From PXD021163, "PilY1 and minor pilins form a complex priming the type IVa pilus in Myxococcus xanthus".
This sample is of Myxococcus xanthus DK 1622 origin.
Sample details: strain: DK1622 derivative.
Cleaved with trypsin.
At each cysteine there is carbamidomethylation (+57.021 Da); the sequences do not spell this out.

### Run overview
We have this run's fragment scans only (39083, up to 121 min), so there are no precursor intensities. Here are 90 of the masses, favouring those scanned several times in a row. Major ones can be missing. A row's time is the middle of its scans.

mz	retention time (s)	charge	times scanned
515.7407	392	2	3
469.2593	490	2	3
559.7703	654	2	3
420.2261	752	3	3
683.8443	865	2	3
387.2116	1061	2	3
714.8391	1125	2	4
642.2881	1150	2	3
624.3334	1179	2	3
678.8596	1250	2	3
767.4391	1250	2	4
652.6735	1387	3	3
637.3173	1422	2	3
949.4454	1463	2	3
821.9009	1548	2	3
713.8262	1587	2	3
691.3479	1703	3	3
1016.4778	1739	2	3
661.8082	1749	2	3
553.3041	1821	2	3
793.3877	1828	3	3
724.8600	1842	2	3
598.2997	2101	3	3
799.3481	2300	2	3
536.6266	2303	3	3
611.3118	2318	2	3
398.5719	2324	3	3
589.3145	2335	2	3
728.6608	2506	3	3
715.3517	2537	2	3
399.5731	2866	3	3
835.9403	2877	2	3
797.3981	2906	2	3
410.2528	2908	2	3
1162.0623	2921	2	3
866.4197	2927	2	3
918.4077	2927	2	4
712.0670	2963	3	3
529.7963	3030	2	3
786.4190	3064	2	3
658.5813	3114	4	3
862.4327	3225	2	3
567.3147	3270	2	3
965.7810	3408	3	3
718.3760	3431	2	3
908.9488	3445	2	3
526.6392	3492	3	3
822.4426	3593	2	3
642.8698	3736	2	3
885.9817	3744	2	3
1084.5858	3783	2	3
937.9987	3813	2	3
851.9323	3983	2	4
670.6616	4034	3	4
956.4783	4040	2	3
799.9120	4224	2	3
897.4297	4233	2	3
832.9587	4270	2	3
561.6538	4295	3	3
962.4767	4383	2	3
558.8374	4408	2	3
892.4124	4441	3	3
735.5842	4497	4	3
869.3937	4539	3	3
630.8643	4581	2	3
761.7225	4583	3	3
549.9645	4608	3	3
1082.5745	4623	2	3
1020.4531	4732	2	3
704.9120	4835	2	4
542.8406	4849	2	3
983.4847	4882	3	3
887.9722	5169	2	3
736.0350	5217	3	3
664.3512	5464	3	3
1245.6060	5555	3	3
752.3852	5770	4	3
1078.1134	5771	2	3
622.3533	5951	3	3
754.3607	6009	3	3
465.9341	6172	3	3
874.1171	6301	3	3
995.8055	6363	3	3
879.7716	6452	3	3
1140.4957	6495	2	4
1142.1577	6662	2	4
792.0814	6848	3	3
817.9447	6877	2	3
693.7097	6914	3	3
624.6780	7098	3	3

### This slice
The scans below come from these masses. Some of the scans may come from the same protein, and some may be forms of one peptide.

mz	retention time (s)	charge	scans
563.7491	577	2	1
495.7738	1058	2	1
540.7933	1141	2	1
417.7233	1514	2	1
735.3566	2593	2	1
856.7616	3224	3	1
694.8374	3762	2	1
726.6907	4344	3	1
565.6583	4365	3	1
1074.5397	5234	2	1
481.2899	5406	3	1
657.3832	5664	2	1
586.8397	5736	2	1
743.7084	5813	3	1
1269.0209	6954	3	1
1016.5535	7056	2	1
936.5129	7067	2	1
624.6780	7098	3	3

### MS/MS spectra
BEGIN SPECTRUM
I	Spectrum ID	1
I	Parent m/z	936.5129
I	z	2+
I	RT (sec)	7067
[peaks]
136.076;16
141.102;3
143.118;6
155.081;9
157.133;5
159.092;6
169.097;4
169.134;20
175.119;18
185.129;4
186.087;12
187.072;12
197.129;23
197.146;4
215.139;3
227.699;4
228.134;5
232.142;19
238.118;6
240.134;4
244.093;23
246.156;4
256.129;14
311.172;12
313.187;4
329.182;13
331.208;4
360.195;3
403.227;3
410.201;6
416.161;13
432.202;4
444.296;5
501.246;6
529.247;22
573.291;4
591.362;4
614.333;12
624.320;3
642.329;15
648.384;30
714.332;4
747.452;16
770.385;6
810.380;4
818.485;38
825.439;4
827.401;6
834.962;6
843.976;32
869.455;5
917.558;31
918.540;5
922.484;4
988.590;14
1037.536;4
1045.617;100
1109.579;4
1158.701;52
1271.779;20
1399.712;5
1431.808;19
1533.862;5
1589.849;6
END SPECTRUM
Fragment matches: 175.119 [y1+ +R] | 232.142 [y2+ +G] | 331.208 [y3+ +V] | 444.296 [y4+ +L] | 591.362 [y5+ +F] | 648.384 [y6+ +G] | 747.452 [y7+ +V] | 818.485 [y8+ +A] | 917.558 [y9+ +V] | 988.590 [y10+ +A] | 1045.617 [y11+ +G] | 1158.701 [y12+ +L] | 1271.779 [y13+ +L] | 1431.808 [y14+ +C] | 843.976 [y17++ +PGT] | 186.087 [b2+ +AN] | 714.332 [b7+] | 827.401 [b8+ +L] | 834.962 [y17-H2O++] | 810.380 [b8-NH3+] | 155.081 [int PG] | 228.134 [int GAV] | 238.118 [int PGT-H2O] | 256.129 [int PGT] | 416.161 [int PGTC] | 529.247 [int PGTCL] | 642.329 [int PGTCLL]
Proposed sequence: ANPGTCLLGAVAVGFLVGR - very strong, 99%
Protein: DUF883 domain-containing protein (MXAN_2718, Q1D8T8)

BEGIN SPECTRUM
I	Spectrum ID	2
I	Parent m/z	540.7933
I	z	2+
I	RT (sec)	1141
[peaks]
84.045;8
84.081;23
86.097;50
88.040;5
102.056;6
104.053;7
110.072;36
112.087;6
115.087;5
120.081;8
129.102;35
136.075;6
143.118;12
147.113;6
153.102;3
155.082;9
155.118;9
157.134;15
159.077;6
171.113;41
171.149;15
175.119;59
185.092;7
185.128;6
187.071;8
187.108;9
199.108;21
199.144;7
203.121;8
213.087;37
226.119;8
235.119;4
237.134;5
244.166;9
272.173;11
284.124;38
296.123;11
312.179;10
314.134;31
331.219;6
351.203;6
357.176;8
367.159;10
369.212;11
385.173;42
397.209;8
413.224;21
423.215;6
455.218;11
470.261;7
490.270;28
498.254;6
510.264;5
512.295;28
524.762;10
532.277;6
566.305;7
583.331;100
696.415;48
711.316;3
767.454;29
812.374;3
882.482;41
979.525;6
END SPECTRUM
Fragment matches: 175.119 [y1+ +R] | 312.179 [y2+ +H] | 413.224 [y3+ +T] | 512.295 [y4+ +V] | 583.331 [y5+ +A] | 696.415 [y6+ +I] | 767.454 [y7+ +A] | 882.482 [y8+ +D] | 979.525 [y9+ +P] | 490.270 [y9++] | 199.108 [b2+ +TP] | 314.134 [b3+ +D] | 385.173 [b4+ +A] | 498.254 [b5+ +I] | 566.305 [y5-NH3+] | 296.123 [b3-H2O+] | 367.159 [b4-H2O+] | 171.113 [a2+] | 357.176 [a4+] | 470.261 [a5+] | 532.277 [parent-NH3++] | 157.134 [int AI-CO] | 159.077 [int DA-CO] | 185.092 [int PD-CO] | 185.128 [int AI] | 187.071 [int DA] | 213.087 [int PD] | 284.124 [int PDA] | 397.209 [int PDAI] | 86.097 [imm L/I] | 88.040 [imm D] | 110.072 [imm H] | 112.087 [imm R-NH3]
Proposed sequence: TPDAIAVTHR - very strong, 99%
Protein: Non-ribosomal peptide synthase (MXAN_4595, Q1D3L0)

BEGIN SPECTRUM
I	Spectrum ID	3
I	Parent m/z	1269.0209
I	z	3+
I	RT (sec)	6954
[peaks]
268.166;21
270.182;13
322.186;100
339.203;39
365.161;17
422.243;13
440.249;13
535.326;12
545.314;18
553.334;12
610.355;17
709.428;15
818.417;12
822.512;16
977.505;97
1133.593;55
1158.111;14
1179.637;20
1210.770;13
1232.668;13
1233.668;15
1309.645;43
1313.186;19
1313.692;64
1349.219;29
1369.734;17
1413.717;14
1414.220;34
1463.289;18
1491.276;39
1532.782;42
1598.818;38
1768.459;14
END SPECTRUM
Fragment matches: nothing assigned
Proposed sequence: unassigned

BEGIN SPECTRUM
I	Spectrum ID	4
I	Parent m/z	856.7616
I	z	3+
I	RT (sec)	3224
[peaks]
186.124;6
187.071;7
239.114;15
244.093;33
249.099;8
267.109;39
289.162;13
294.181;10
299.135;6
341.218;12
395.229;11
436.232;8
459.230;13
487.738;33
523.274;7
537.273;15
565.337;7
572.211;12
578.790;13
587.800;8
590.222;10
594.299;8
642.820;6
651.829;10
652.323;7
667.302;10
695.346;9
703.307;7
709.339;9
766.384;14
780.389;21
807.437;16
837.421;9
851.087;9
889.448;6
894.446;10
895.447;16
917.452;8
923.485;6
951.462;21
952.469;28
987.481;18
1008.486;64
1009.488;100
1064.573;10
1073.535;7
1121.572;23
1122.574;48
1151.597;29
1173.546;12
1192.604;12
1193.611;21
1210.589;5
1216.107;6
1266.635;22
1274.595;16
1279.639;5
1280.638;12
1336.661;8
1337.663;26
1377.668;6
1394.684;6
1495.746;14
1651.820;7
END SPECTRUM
Fragment matches: nothing assigned
Proposed sequence: not identified

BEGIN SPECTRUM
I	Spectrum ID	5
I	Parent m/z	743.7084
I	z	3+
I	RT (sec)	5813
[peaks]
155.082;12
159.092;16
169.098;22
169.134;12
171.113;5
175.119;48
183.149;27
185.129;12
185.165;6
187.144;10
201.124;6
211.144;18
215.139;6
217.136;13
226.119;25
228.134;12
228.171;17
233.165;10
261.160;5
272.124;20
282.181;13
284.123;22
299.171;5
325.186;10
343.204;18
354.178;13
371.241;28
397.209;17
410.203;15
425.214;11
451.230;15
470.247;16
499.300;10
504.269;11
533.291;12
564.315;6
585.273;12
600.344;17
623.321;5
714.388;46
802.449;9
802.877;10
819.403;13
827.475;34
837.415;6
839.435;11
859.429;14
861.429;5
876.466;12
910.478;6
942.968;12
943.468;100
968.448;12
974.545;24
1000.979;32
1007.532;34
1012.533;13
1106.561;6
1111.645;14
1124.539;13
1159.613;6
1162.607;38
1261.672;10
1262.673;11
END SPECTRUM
Fragment matches: 175.119 [y1+ +R] | 371.241 [y3+ +PV] | 499.300 [y4+ +Q] | 600.344 [y5+ +T] | 714.388 [y6+ +N] | 827.475 [y7+ +I] | 974.545 [y8+ +F] | 1162.607 [y10+ +GM] | 1261.672 [y11+ +V] | 169.098 [b2+ +PA] | 284.123 [b3+ +D] | 397.209 [b4+ +L] | 837.415 [b9+] | 968.448 [b10+ +M] | 1124.539 [b12+ +VG] | 859.429 [y16-H2O++] | 819.403 [b9-H2O+] | 226.119 [int PGA] | 325.186 [int QPV] | 354.178 [int PGAQ] | 1262.673 [y11+ isotope]
Proposed sequence: PADLPGAQSMVGMFINTQPVR - very strong, 99%
Protein: Non-ribosomal peptide synthase (MXAN_4595, Q1D3L0)

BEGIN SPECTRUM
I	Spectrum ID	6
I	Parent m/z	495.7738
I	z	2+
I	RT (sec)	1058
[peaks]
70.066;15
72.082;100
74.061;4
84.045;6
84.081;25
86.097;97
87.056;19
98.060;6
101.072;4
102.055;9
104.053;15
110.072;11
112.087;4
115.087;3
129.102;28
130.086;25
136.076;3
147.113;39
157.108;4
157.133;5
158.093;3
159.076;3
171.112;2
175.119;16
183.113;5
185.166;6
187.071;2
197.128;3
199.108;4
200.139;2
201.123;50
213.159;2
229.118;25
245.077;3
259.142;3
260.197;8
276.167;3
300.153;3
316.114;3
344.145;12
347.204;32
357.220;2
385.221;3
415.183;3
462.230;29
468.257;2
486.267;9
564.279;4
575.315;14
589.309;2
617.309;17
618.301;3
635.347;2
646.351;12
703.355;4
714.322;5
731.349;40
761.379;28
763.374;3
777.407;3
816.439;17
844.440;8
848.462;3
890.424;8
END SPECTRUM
Fragment matches: 147.113 [y1+ +K] | 260.197 [y2+ +I] | 385.221 [b3+ +REV] | 486.267 [b4+ +T] | 617.309 [b5+ +M] | 731.349 [b6+ +N] | 844.440 [b7+ +I] | 129.102 [y1-H2O+] | 130.086 [y1-NH3+] | 589.309 [y5-NH3+] | 468.257 [b4-H2O+] | 300.153 [b5-H2O++] | 714.322 [b6-NH3+] | 357.220 [a3+] | 703.355 [a6+] | 816.439 [a7+] | 183.113 [int VT-H2O] | 201.123 [int VT] | 229.118 [int EV] | 72.082 [imm V] | 74.061 [imm T] | 84.045 [imm E-H2O] | 84.081 [imm K-NH3] | 86.097 [imm L/I] | 87.056 [imm N] | 102.055 [imm E] | 104.053 [imm M] | 112.087 [imm R-NH3]
Proposed sequence: REVTMNIK - very strong, 99%
Protein: Small ribosomal subunit protein uS13 (rpsM, Q1D751)

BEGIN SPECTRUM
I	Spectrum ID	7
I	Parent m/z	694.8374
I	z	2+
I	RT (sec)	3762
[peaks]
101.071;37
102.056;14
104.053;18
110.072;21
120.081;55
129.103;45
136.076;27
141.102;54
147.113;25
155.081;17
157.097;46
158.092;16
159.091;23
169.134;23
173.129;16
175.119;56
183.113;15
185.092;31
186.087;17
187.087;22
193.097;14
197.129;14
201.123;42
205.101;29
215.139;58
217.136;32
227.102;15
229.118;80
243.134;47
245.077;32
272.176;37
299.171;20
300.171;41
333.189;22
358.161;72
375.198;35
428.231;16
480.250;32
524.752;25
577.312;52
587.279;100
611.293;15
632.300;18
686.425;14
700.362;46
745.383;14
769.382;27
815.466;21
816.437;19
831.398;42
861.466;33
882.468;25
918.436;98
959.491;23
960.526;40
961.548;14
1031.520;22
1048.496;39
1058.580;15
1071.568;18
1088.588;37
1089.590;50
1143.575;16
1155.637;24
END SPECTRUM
Fragment matches: 175.119 [y1+ +R] | 375.198 [y3+ +AE] | 587.279 [y5+ +PD] | 700.362 [y6+ +L] | 831.398 [y7+ +M] | 918.436 [y8+ +S] | 1031.520 [y9+ +L] | 229.118 [b2+ +LD] | 358.161 [b3+ +E] | 158.092 [y1-NH3+] | 201.123 [a2+] | 102.056 [imm E] | 104.053 [imm M]
Proposed sequence: LDELSMLPDAER - very strong, 99%
Protein: Non-ribosomal peptide synthase (MXAN_4595, Q1D3L0)

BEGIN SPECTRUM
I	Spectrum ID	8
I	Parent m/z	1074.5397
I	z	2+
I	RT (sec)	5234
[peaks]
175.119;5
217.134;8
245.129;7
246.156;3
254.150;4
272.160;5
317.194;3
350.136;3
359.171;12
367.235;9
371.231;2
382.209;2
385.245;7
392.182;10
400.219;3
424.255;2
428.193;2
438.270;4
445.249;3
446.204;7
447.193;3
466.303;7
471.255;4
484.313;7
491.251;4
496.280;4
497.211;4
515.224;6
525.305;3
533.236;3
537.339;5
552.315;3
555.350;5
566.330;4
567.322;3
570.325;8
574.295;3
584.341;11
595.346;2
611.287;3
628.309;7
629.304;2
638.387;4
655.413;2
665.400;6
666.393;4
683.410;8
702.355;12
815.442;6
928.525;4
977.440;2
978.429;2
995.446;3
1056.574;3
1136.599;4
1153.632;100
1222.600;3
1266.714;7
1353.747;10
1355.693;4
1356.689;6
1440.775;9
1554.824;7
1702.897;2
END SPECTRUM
Fragment matches: 175.119 [y1+ +R] | 246.156 [y2+ +A] | 317.194 [y3+ +A] | 445.249 [y4+ +Q] | 574.295 [y5+ +E] | 702.355 [y6+ +Q] | 815.442 [y7+ +I] | 928.525 [y8+ +L] | 1056.574 [y9+ +Q] | 1153.632 [y10+ +P] | 1266.714 [y11+ +I] | 1353.747 [y12+ +S] | 1440.775 [y13+ +S] | 1554.824 [y14+ +N] | 350.136 [b3+ +ADY] | 447.193 [b4+ +P] | 995.446 [b9+] | 1136.599 [y10-NH3+] | 977.440 [b9-H2O+] | 978.429 [b9-NH3+] | 217.134 [int PF-CO] | 245.129 [int PF] | 359.171 [int PFN] | 446.204 [int PFNS] | 533.236 [int PFNSS]
Proposed sequence: ADYPFNSSIPQLIQEQAAR - very strong, 99%
Protein: Non-ribosomal peptide synthase (MXAN_4595, Q1D3L0)

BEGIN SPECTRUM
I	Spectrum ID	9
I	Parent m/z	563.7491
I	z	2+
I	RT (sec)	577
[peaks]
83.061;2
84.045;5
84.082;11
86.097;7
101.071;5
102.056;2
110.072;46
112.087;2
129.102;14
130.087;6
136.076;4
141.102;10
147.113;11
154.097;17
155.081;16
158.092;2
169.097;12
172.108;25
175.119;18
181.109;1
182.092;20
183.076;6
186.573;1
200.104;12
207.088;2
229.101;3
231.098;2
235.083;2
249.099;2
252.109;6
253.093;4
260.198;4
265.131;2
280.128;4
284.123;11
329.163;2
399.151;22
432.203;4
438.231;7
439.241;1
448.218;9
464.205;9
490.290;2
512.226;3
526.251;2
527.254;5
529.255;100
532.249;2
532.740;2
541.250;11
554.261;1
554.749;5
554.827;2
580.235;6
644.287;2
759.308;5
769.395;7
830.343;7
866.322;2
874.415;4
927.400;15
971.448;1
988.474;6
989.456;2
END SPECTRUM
Fragment matches: 175.119 [y1+ +R] | 432.203 [y3+ +PC] | 529.255 [y4+ +P] | 644.287 [y5+ +D] | 759.308 [y6+ +D] | 830.343 [y7+ +A] | 927.400 [y8+ +P] | 464.205 [y8++] | 200.104 [b2+ +QA] | 158.092 [y1-NH3+] | 512.226 [y4-NH3+] | 182.092 [b2-H2O+] | 183.076 [b2-NH3+] | 280.128 [b3-NH3+] | 580.235 [b6-H2O+] | 101.071 [a1+] | 172.108 [a2+] | 554.749 [parent-H2O++] | 141.102 [int AP-CO] | 169.097 [int AP] | 284.123 [int PAD] | 399.151 [int PADD] | 84.045 [imm Q-NH3] | 112.087 [imm R-NH3]
Proposed sequence: QAPADDPPCR - very strong, 99%
Protein: Non-ribosomal peptide synthase (MXAN_4595, Q1D3L0)

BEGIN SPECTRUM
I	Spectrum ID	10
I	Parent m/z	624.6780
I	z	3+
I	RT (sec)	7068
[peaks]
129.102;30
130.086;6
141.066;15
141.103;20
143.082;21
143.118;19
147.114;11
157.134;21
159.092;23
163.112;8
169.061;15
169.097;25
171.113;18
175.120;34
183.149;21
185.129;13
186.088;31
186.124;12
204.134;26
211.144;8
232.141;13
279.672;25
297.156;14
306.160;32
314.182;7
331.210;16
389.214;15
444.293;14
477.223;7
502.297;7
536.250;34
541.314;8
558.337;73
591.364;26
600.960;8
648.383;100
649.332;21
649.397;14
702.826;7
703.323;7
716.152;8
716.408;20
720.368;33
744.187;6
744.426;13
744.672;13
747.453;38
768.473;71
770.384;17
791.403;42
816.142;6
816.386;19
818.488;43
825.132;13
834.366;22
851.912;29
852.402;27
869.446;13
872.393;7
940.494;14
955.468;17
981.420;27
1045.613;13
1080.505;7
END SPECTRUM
The same neutral mass as scan 1, in a different charge state and at about the same time. Shared peaks include scan 1's y2+, y3+, y4+, y5+, y6+, y7+, y8+ and y11+.
Fragment matches: 175.120 [y1+ +R] | 232.141 [y2+ +G] | 331.210 [y3+ +V] | 444.293 [y4+ +L] | 591.364 [y5+ +F] | 648.383 [y6+ +G] | 747.453 [y7+ +V] | 818.488 [y8+ +A] | 1045.613 [y11+ +GAV] | 716.408 [y14++ +CLL] | 186.088 [b2+ +AN] | 955.468 [b10+] | 314.182 [y3-NH3+] | 169.061 [b2-NH3+]
Proposed sequence: ANPGTCLLGAVAVGFLVGR - very strong, 99%
Protein: DUF883 domain-containing protein (MXAN_2718, Q1D8T8)

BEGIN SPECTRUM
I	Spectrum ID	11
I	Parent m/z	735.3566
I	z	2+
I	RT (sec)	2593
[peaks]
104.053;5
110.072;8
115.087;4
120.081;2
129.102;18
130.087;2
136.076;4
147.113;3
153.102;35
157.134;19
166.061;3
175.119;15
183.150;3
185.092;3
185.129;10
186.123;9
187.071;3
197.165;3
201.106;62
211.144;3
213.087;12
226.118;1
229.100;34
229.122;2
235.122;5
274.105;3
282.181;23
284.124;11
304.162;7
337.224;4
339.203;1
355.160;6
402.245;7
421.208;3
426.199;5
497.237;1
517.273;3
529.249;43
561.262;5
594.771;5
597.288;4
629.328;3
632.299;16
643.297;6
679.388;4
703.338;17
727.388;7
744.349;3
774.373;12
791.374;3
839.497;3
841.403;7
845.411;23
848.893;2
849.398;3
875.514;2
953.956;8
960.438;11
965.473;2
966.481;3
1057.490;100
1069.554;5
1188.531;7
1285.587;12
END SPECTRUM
Fragment matches: 175.119 [y1+ +R] | 304.162 [y2+ +E] | 561.262 [y4+ +QE] | 632.299 [y5+ +A] | 703.338 [y6+ +A] | 774.373 [y7+ +A] | 845.411 [y8+ +A] | 960.438 [y9+ +D] | 1057.490 [y10+ +P] | 529.249 [y10++] | 1188.531 [y11+ +M] | 594.771 [y11++] | 1285.587 [y12+ +P] | 643.297 [y12++] | 185.129 [b2+ +AL] | 282.181 [b3+ +P] | 157.134 [a2+] | 183.150 [int LP-CO] | 185.092 [int PD-CO] | 187.071 [int DA] | 201.106 [int PM-CO] | 211.144 [int LP] | 213.087 [int PD] | 229.100 [int PM] | 284.124 [int PDA] | 355.160 [int PDAA] | 426.199 [int PDAAA] | 497.237 [int PDAAAA] | 104.053 [imm M]
Proposed sequence: ALPMPDAAAAQEER - very strong, 99%
Protein: Non-ribosomal peptide synthase (MXAN_4595, Q1D3L0)

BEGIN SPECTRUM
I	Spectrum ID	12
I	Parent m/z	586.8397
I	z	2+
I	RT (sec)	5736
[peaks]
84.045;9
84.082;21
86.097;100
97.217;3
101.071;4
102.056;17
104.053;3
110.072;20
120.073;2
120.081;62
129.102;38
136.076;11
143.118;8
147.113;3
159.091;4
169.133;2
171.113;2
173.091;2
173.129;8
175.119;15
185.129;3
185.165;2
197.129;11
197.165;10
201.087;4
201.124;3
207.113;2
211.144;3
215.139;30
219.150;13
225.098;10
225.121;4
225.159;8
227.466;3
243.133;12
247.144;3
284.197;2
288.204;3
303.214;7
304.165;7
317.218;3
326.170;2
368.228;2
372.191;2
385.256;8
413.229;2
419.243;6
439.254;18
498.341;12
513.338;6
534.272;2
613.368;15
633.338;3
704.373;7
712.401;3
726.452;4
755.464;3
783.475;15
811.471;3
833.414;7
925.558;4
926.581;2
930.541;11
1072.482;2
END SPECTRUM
Fragment matches: 175.119 [y1+ +R] | 288.204 [y2+ +L] | 385.256 [y3+ +P] | 498.341 [y4+ +L] | 613.368 [y5+ +D] | 726.452 [y6+ +I] | 783.475 [y7+ +G] | 930.541 [y8+ +F] | 243.133 [b2+ +EL] | 368.228 [y3-NH3+] | 225.121 [b2-H2O+] | 372.191 [b3-H2O+] | 102.056 [a1+] | 215.139 [a2+] | 143.118 [int GI-CO] | 171.113 [int GI] | 211.144 [int LP] | 326.170 [int DLP] | 439.254 [int IDLP] | 84.045 [imm E-H2O] | 86.097 [imm L/I] | 120.081 [imm F]
Proposed sequence: ELFGIDLPLR - very strong, 99%
Protein: Non-ribosomal peptide synthase (MXAN_4595, Q1D3L0)

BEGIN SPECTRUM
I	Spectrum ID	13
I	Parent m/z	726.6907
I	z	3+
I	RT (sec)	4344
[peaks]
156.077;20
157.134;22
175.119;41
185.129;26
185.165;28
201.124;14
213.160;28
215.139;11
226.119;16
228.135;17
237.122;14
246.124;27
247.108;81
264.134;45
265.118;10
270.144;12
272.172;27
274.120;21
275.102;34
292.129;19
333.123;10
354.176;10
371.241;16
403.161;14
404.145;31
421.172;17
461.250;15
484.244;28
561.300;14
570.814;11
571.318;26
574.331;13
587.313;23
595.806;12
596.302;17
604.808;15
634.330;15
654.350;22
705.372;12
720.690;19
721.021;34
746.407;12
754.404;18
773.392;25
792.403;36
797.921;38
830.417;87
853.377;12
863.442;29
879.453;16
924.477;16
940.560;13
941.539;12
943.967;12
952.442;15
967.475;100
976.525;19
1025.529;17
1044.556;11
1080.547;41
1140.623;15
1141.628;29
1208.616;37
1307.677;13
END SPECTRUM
Fragment matches: 175.119 [y1+ +R] | 272.172 [y2+ +P] | 371.241 [y3+ +V] | 587.313 [y5+ +SE] | 773.392 [y6+ +W] | 830.417 [y7+ +G] | 967.475 [y8+ +H] | 484.244 [y8++] | 1208.616 [y10+ +QI] | 604.808 [y10++] | 1307.677 [y11+ +V] | 654.350 [y11++] | 754.404 [y13++ +SL] | 797.921 [y14++ +S] | 879.453 [y15++ +Y] | 943.967 [y16++ +E] | 292.129 [b2+ +QY] | 421.172 [b3+ +E] | 595.806 [y10-H2O++] | 596.302 [y10-NH3++] | 274.120 [b2-H2O+] | 275.102 [b2-NH3+] | 403.161 [b3-H2O+] | 404.145 [b3-NH3+] | 853.377 [b7-H2O+] | 952.442 [b8-H2O+] | 264.134 [a2+] | 720.690 [parent-H2O+++] | 721.021 [parent-NH3+++] | 185.165 [int LV-CO] | 201.124 [int SL] | 213.160 [int LV] | 228.135 [int VQ]
Proposed sequence: QYEYSSLVQIHGWSEVPR - very strong, 99%
Protein: Non-ribosomal peptide synthase (MXAN_4595, Q1D3L0)

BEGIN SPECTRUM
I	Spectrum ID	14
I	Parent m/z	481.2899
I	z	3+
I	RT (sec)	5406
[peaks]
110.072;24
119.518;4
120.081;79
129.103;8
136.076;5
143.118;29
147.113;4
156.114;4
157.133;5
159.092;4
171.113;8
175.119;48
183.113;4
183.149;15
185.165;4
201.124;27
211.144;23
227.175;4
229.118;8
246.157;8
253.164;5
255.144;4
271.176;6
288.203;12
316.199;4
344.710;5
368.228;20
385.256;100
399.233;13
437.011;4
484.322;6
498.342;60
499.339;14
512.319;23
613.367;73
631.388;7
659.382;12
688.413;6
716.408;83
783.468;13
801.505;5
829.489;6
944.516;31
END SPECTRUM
Compared with scan 12, the neutral mass is about 269.18 Da heavier. The peaks in common include that scan's y1+, y2+, y3+, y4+, y5+ and y7+. Moved by the same mass: that scan's b2+ to 512.319 (b4+ here).
Fragment matches: 175.119 [y1+ +R] | 288.203 [y2+ +L] | 385.256 [y3+ +P] | 498.342 [y4+ +L] | 613.367 [y5+ +D] | 783.468 [y7+ +GI] | 399.233 [b3+ +LRE] | 512.319 [b4+ +L] | 659.382 [b5+ +F] | 716.408 [b6+ +G] | 829.489 [b7+ +I] | 944.516 [b8+ +D] | 271.176 [y2-NH3+] | 368.228 [y3-NH3+] | 253.164 [b2-NH3+] | 484.322 [a4+] | 631.388 [a5+] | 688.413 [a6+] | 143.118 [int GI-CO] | 171.113 [int GI] | 183.149 [int LP-CO] | 201.124 [int ID-CO] | 211.144 [int LP] | 229.118 [int ID] | 120.081 [imm F]
Proposed sequence: LRELFGIDLPLR - very strong, 99%
Protein: Non-ribosomal peptide synthase (MXAN_4595, Q1D3L0)

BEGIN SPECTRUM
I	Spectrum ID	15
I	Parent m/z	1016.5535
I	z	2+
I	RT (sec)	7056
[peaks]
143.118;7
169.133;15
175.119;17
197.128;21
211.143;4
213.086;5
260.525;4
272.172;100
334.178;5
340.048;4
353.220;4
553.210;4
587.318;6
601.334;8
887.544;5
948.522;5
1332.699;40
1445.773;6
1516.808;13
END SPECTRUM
Fragment matches: 175.119 [y1+ +R] | 272.172 [y2+ +P] | 1332.699 [y11+] | 1445.773 [y12+ +L] | 1516.808 [y13+ +A] | 197.128 [b2+ +VP] | 353.220 [b4+ +VG] | 587.318 [b6+ +YA] | 169.133 [a2+] | 211.143 [int LP] | 213.086 [int DP] | 601.334 [int PVGYAL]
Proposed sequence: VPVGYALPNLTMYILDPR - strong, 90%
Protein: Non-ribosomal peptide synthase (MXAN_4595, Q1D3L0)

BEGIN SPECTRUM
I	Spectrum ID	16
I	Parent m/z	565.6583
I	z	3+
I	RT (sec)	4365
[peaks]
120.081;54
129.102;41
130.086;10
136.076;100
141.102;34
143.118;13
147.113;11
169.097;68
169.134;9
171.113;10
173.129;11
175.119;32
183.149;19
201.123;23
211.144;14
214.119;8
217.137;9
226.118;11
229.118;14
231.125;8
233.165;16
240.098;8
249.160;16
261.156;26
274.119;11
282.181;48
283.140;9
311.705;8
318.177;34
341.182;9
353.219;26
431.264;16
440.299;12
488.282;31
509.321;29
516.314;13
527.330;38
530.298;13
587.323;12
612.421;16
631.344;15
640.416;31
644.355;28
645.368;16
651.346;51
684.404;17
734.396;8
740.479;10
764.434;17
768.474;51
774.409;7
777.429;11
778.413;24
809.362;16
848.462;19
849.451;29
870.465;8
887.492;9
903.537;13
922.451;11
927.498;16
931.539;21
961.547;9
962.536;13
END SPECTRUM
Fragment matches: 147.113 [y1+ +K] | 261.156 [y2+ +N] | 318.177 [y3+ +G] | 431.264 [y4+ +I] | 488.282 [y5+ +G] | 651.346 [y6+ +Y] | 764.434 [y7+ +I] | 927.498 [y8+ +Y] | 440.299 [b4+] | 527.330 [b5+ +S] | 640.416 [b6+ +L] | 768.474 [b7+ +Q] | 931.539 [b8+ +Y] | 129.102 [y1-H2O+] | 130.086 [y1-NH3+] | 509.321 [b5-H2O+] | 311.705 [b6-H2O++] | 612.421 [a6+] | 740.479 [a7+] | 903.537 [a8+] | 136.076 [imm Y]
Proposed sequence: RAVISLQYIYGIGNK - very strong, 99%
Protein: Small ribosomal subunit protein uS13 (rpsM, Q1D751)

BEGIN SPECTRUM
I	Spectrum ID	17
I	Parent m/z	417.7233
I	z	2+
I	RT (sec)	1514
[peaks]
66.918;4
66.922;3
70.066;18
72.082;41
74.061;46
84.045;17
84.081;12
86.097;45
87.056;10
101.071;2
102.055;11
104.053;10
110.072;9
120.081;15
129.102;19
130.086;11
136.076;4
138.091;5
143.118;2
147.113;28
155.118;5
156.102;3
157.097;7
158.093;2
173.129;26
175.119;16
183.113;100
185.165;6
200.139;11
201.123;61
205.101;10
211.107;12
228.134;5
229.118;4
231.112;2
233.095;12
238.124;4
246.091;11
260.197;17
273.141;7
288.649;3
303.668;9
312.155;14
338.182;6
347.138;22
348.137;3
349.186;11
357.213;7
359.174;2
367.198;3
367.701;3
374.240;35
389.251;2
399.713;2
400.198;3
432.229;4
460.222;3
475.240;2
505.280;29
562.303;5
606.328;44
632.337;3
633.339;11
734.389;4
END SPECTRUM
Compared with scan 6, the neutral mass is about 156.10 Da lighter. Recurring here: scan 6's y1+ and y2+. Shifted by that mass: that scan's b3+ to 229.118 (b2+ here).
Fragment matches: 147.113 [y1+ +K] | 260.197 [y2+ +I] | 374.240 [y3+ +N] | 505.280 [y4+ +M] | 606.328 [y5+ +T] | 303.668 [y5++] | 229.118 [b2+ +EV] | 129.102 [y1-H2O+] | 130.086 [y1-NH3+] | 357.213 [y3-NH3+] | 211.107 [b2-H2O+] | 312.155 [b3-H2O+] | 102.055 [a1+] | 201.123 [a2+] | 200.139 [int NI-CO] | 205.101 [int TM-CO] | 228.134 [int NI] | 233.095 [int TM] | 246.091 [int MN] | 347.138 [int TMN] | 359.174 [int MNI] | 460.222 [int TMNI] | 72.082 [imm V] | 74.061 [imm T] | 84.045 [imm E-H2O] | 84.081 [imm K-NH3] | 86.097 [imm L/I] | 87.056 [imm N] | 104.053 [imm M]
Proposed sequence: EVTMNIK - very strong, 99%
Protein: Small ribosomal subunit protein uS13 (rpsM, Q1D751)

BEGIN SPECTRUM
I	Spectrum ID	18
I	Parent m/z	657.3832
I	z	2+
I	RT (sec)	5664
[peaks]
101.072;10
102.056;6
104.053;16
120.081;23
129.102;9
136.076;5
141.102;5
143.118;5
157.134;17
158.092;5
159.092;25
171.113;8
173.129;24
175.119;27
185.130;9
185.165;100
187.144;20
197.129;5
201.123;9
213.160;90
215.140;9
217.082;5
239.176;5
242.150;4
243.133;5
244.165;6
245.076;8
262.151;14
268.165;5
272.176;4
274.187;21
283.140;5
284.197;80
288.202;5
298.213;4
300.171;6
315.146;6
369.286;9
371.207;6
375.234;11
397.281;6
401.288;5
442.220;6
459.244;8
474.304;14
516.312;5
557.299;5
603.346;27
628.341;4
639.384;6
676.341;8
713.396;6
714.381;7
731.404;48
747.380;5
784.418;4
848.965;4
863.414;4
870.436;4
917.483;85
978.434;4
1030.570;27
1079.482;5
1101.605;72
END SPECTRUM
Fragment matches: 175.119 [y1+ +R] | 262.151 [y2+ +S] | 375.234 [y3+ +L] | 474.304 [y4+ +V] | 603.346 [y5+ +E] | 731.404 [y6+ +Q] | 917.483 [y7+ +W] | 459.244 [y7++] | 1030.570 [y8+ +L] | 1101.605 [y9+ +A] | 213.160 [b2+ +LV] | 284.197 [b3+ +A] | 397.281 [b4+ +L] | 158.092 [y1-NH3+] | 713.396 [y6-H2O+] | 714.381 [y6-NH3+] | 185.165 [a2+] | 369.286 [a4+] | 143.118 [int VA-CO] | 157.134 [int AL-CO] | 171.113 [int VA] | 173.129 [int LS-CO] | 185.130 [int AL] | 201.123 [int LS] | 272.176 [int LW-CO] | 300.171 [int LW] | 315.146 [int WQ] | 371.207 [int ALW] | 101.072 [imm Q] | 102.056 [imm E] | 159.092 [imm W]
Proposed sequence: LVALWQEVLSR - very strong, 99%
Protein: Non-ribosomal peptide synthase (MXAN_4595, Q1D3L0)

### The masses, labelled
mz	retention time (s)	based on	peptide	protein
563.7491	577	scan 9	QAPADDPPCR	Non-ribosomal peptide synthase (Q1D3L0)
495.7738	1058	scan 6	REVTMNIK	rpsM
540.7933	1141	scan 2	TPDAIAVTHR	Non-ribosomal peptide synthase (Q1D3L0)
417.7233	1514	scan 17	EVTMNIK	rpsM
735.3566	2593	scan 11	ALPMPDAAAAQEER	Non-ribosomal peptide synthase (Q1D3L0)
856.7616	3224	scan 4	not assigned	-
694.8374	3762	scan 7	LDELSMLPDAER	Non-ribosomal peptide synthase (Q1D3L0)
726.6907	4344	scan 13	QYEYSSLVQIHGWSEVPR	Non-ribosomal peptide synthase (Q1D3L0)
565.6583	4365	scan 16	RAVISLQYIYGIGNK	rpsM
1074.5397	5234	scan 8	ADYPFNSSIPQLIQEQAAR	Non-ribosomal peptide synthase (Q1D3L0)
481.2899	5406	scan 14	LRELFGIDLPLR	Non-ribosomal peptide synthase (Q1D3L0)
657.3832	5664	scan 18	LVALWQEVLSR	Non-ribosomal peptide synthase (Q1D3L0)
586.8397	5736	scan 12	ELFGIDLPLR	Non-ribosomal peptide synthase (Q1D3L0)
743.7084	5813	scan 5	PADLPGAQSMVGMFINTQPVR	Non-ribosomal peptide synthase (Q1D3L0)
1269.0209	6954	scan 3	not assigned	-
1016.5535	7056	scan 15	VPVGYALPNLTMYILDPR	Non-ribosomal peptide synthase (Q1D3L0)
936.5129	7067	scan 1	ANPGTCLLGAVAVGFLVGR	DUF883 domain-containing protein (Q1D8T8)
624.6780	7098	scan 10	ANPGTCLLGAVAVGFLVGR	DUF883 domain-containing protein (Q1D8T8)

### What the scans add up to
- Scans 2, 5, 7, 8, 9, 11, 12, 13, 14, 15 and 18: 11 peptides of Non-ribosomal peptide synthase (MXAN_4595, Q1D3L0). These scans cover residues 282-302, 327-344, 434-445, 457-485, 599-608, 790-807, 982-995, 1008-1018 and 1044-1055 of its 1095 residues.
- Scans 6, 16 and 17: 3 peptides of Small ribosomal subunit protein uS13 (rpsM, Q1D751). These scans cover residues 14-28 and 72-79 of its 127 residues.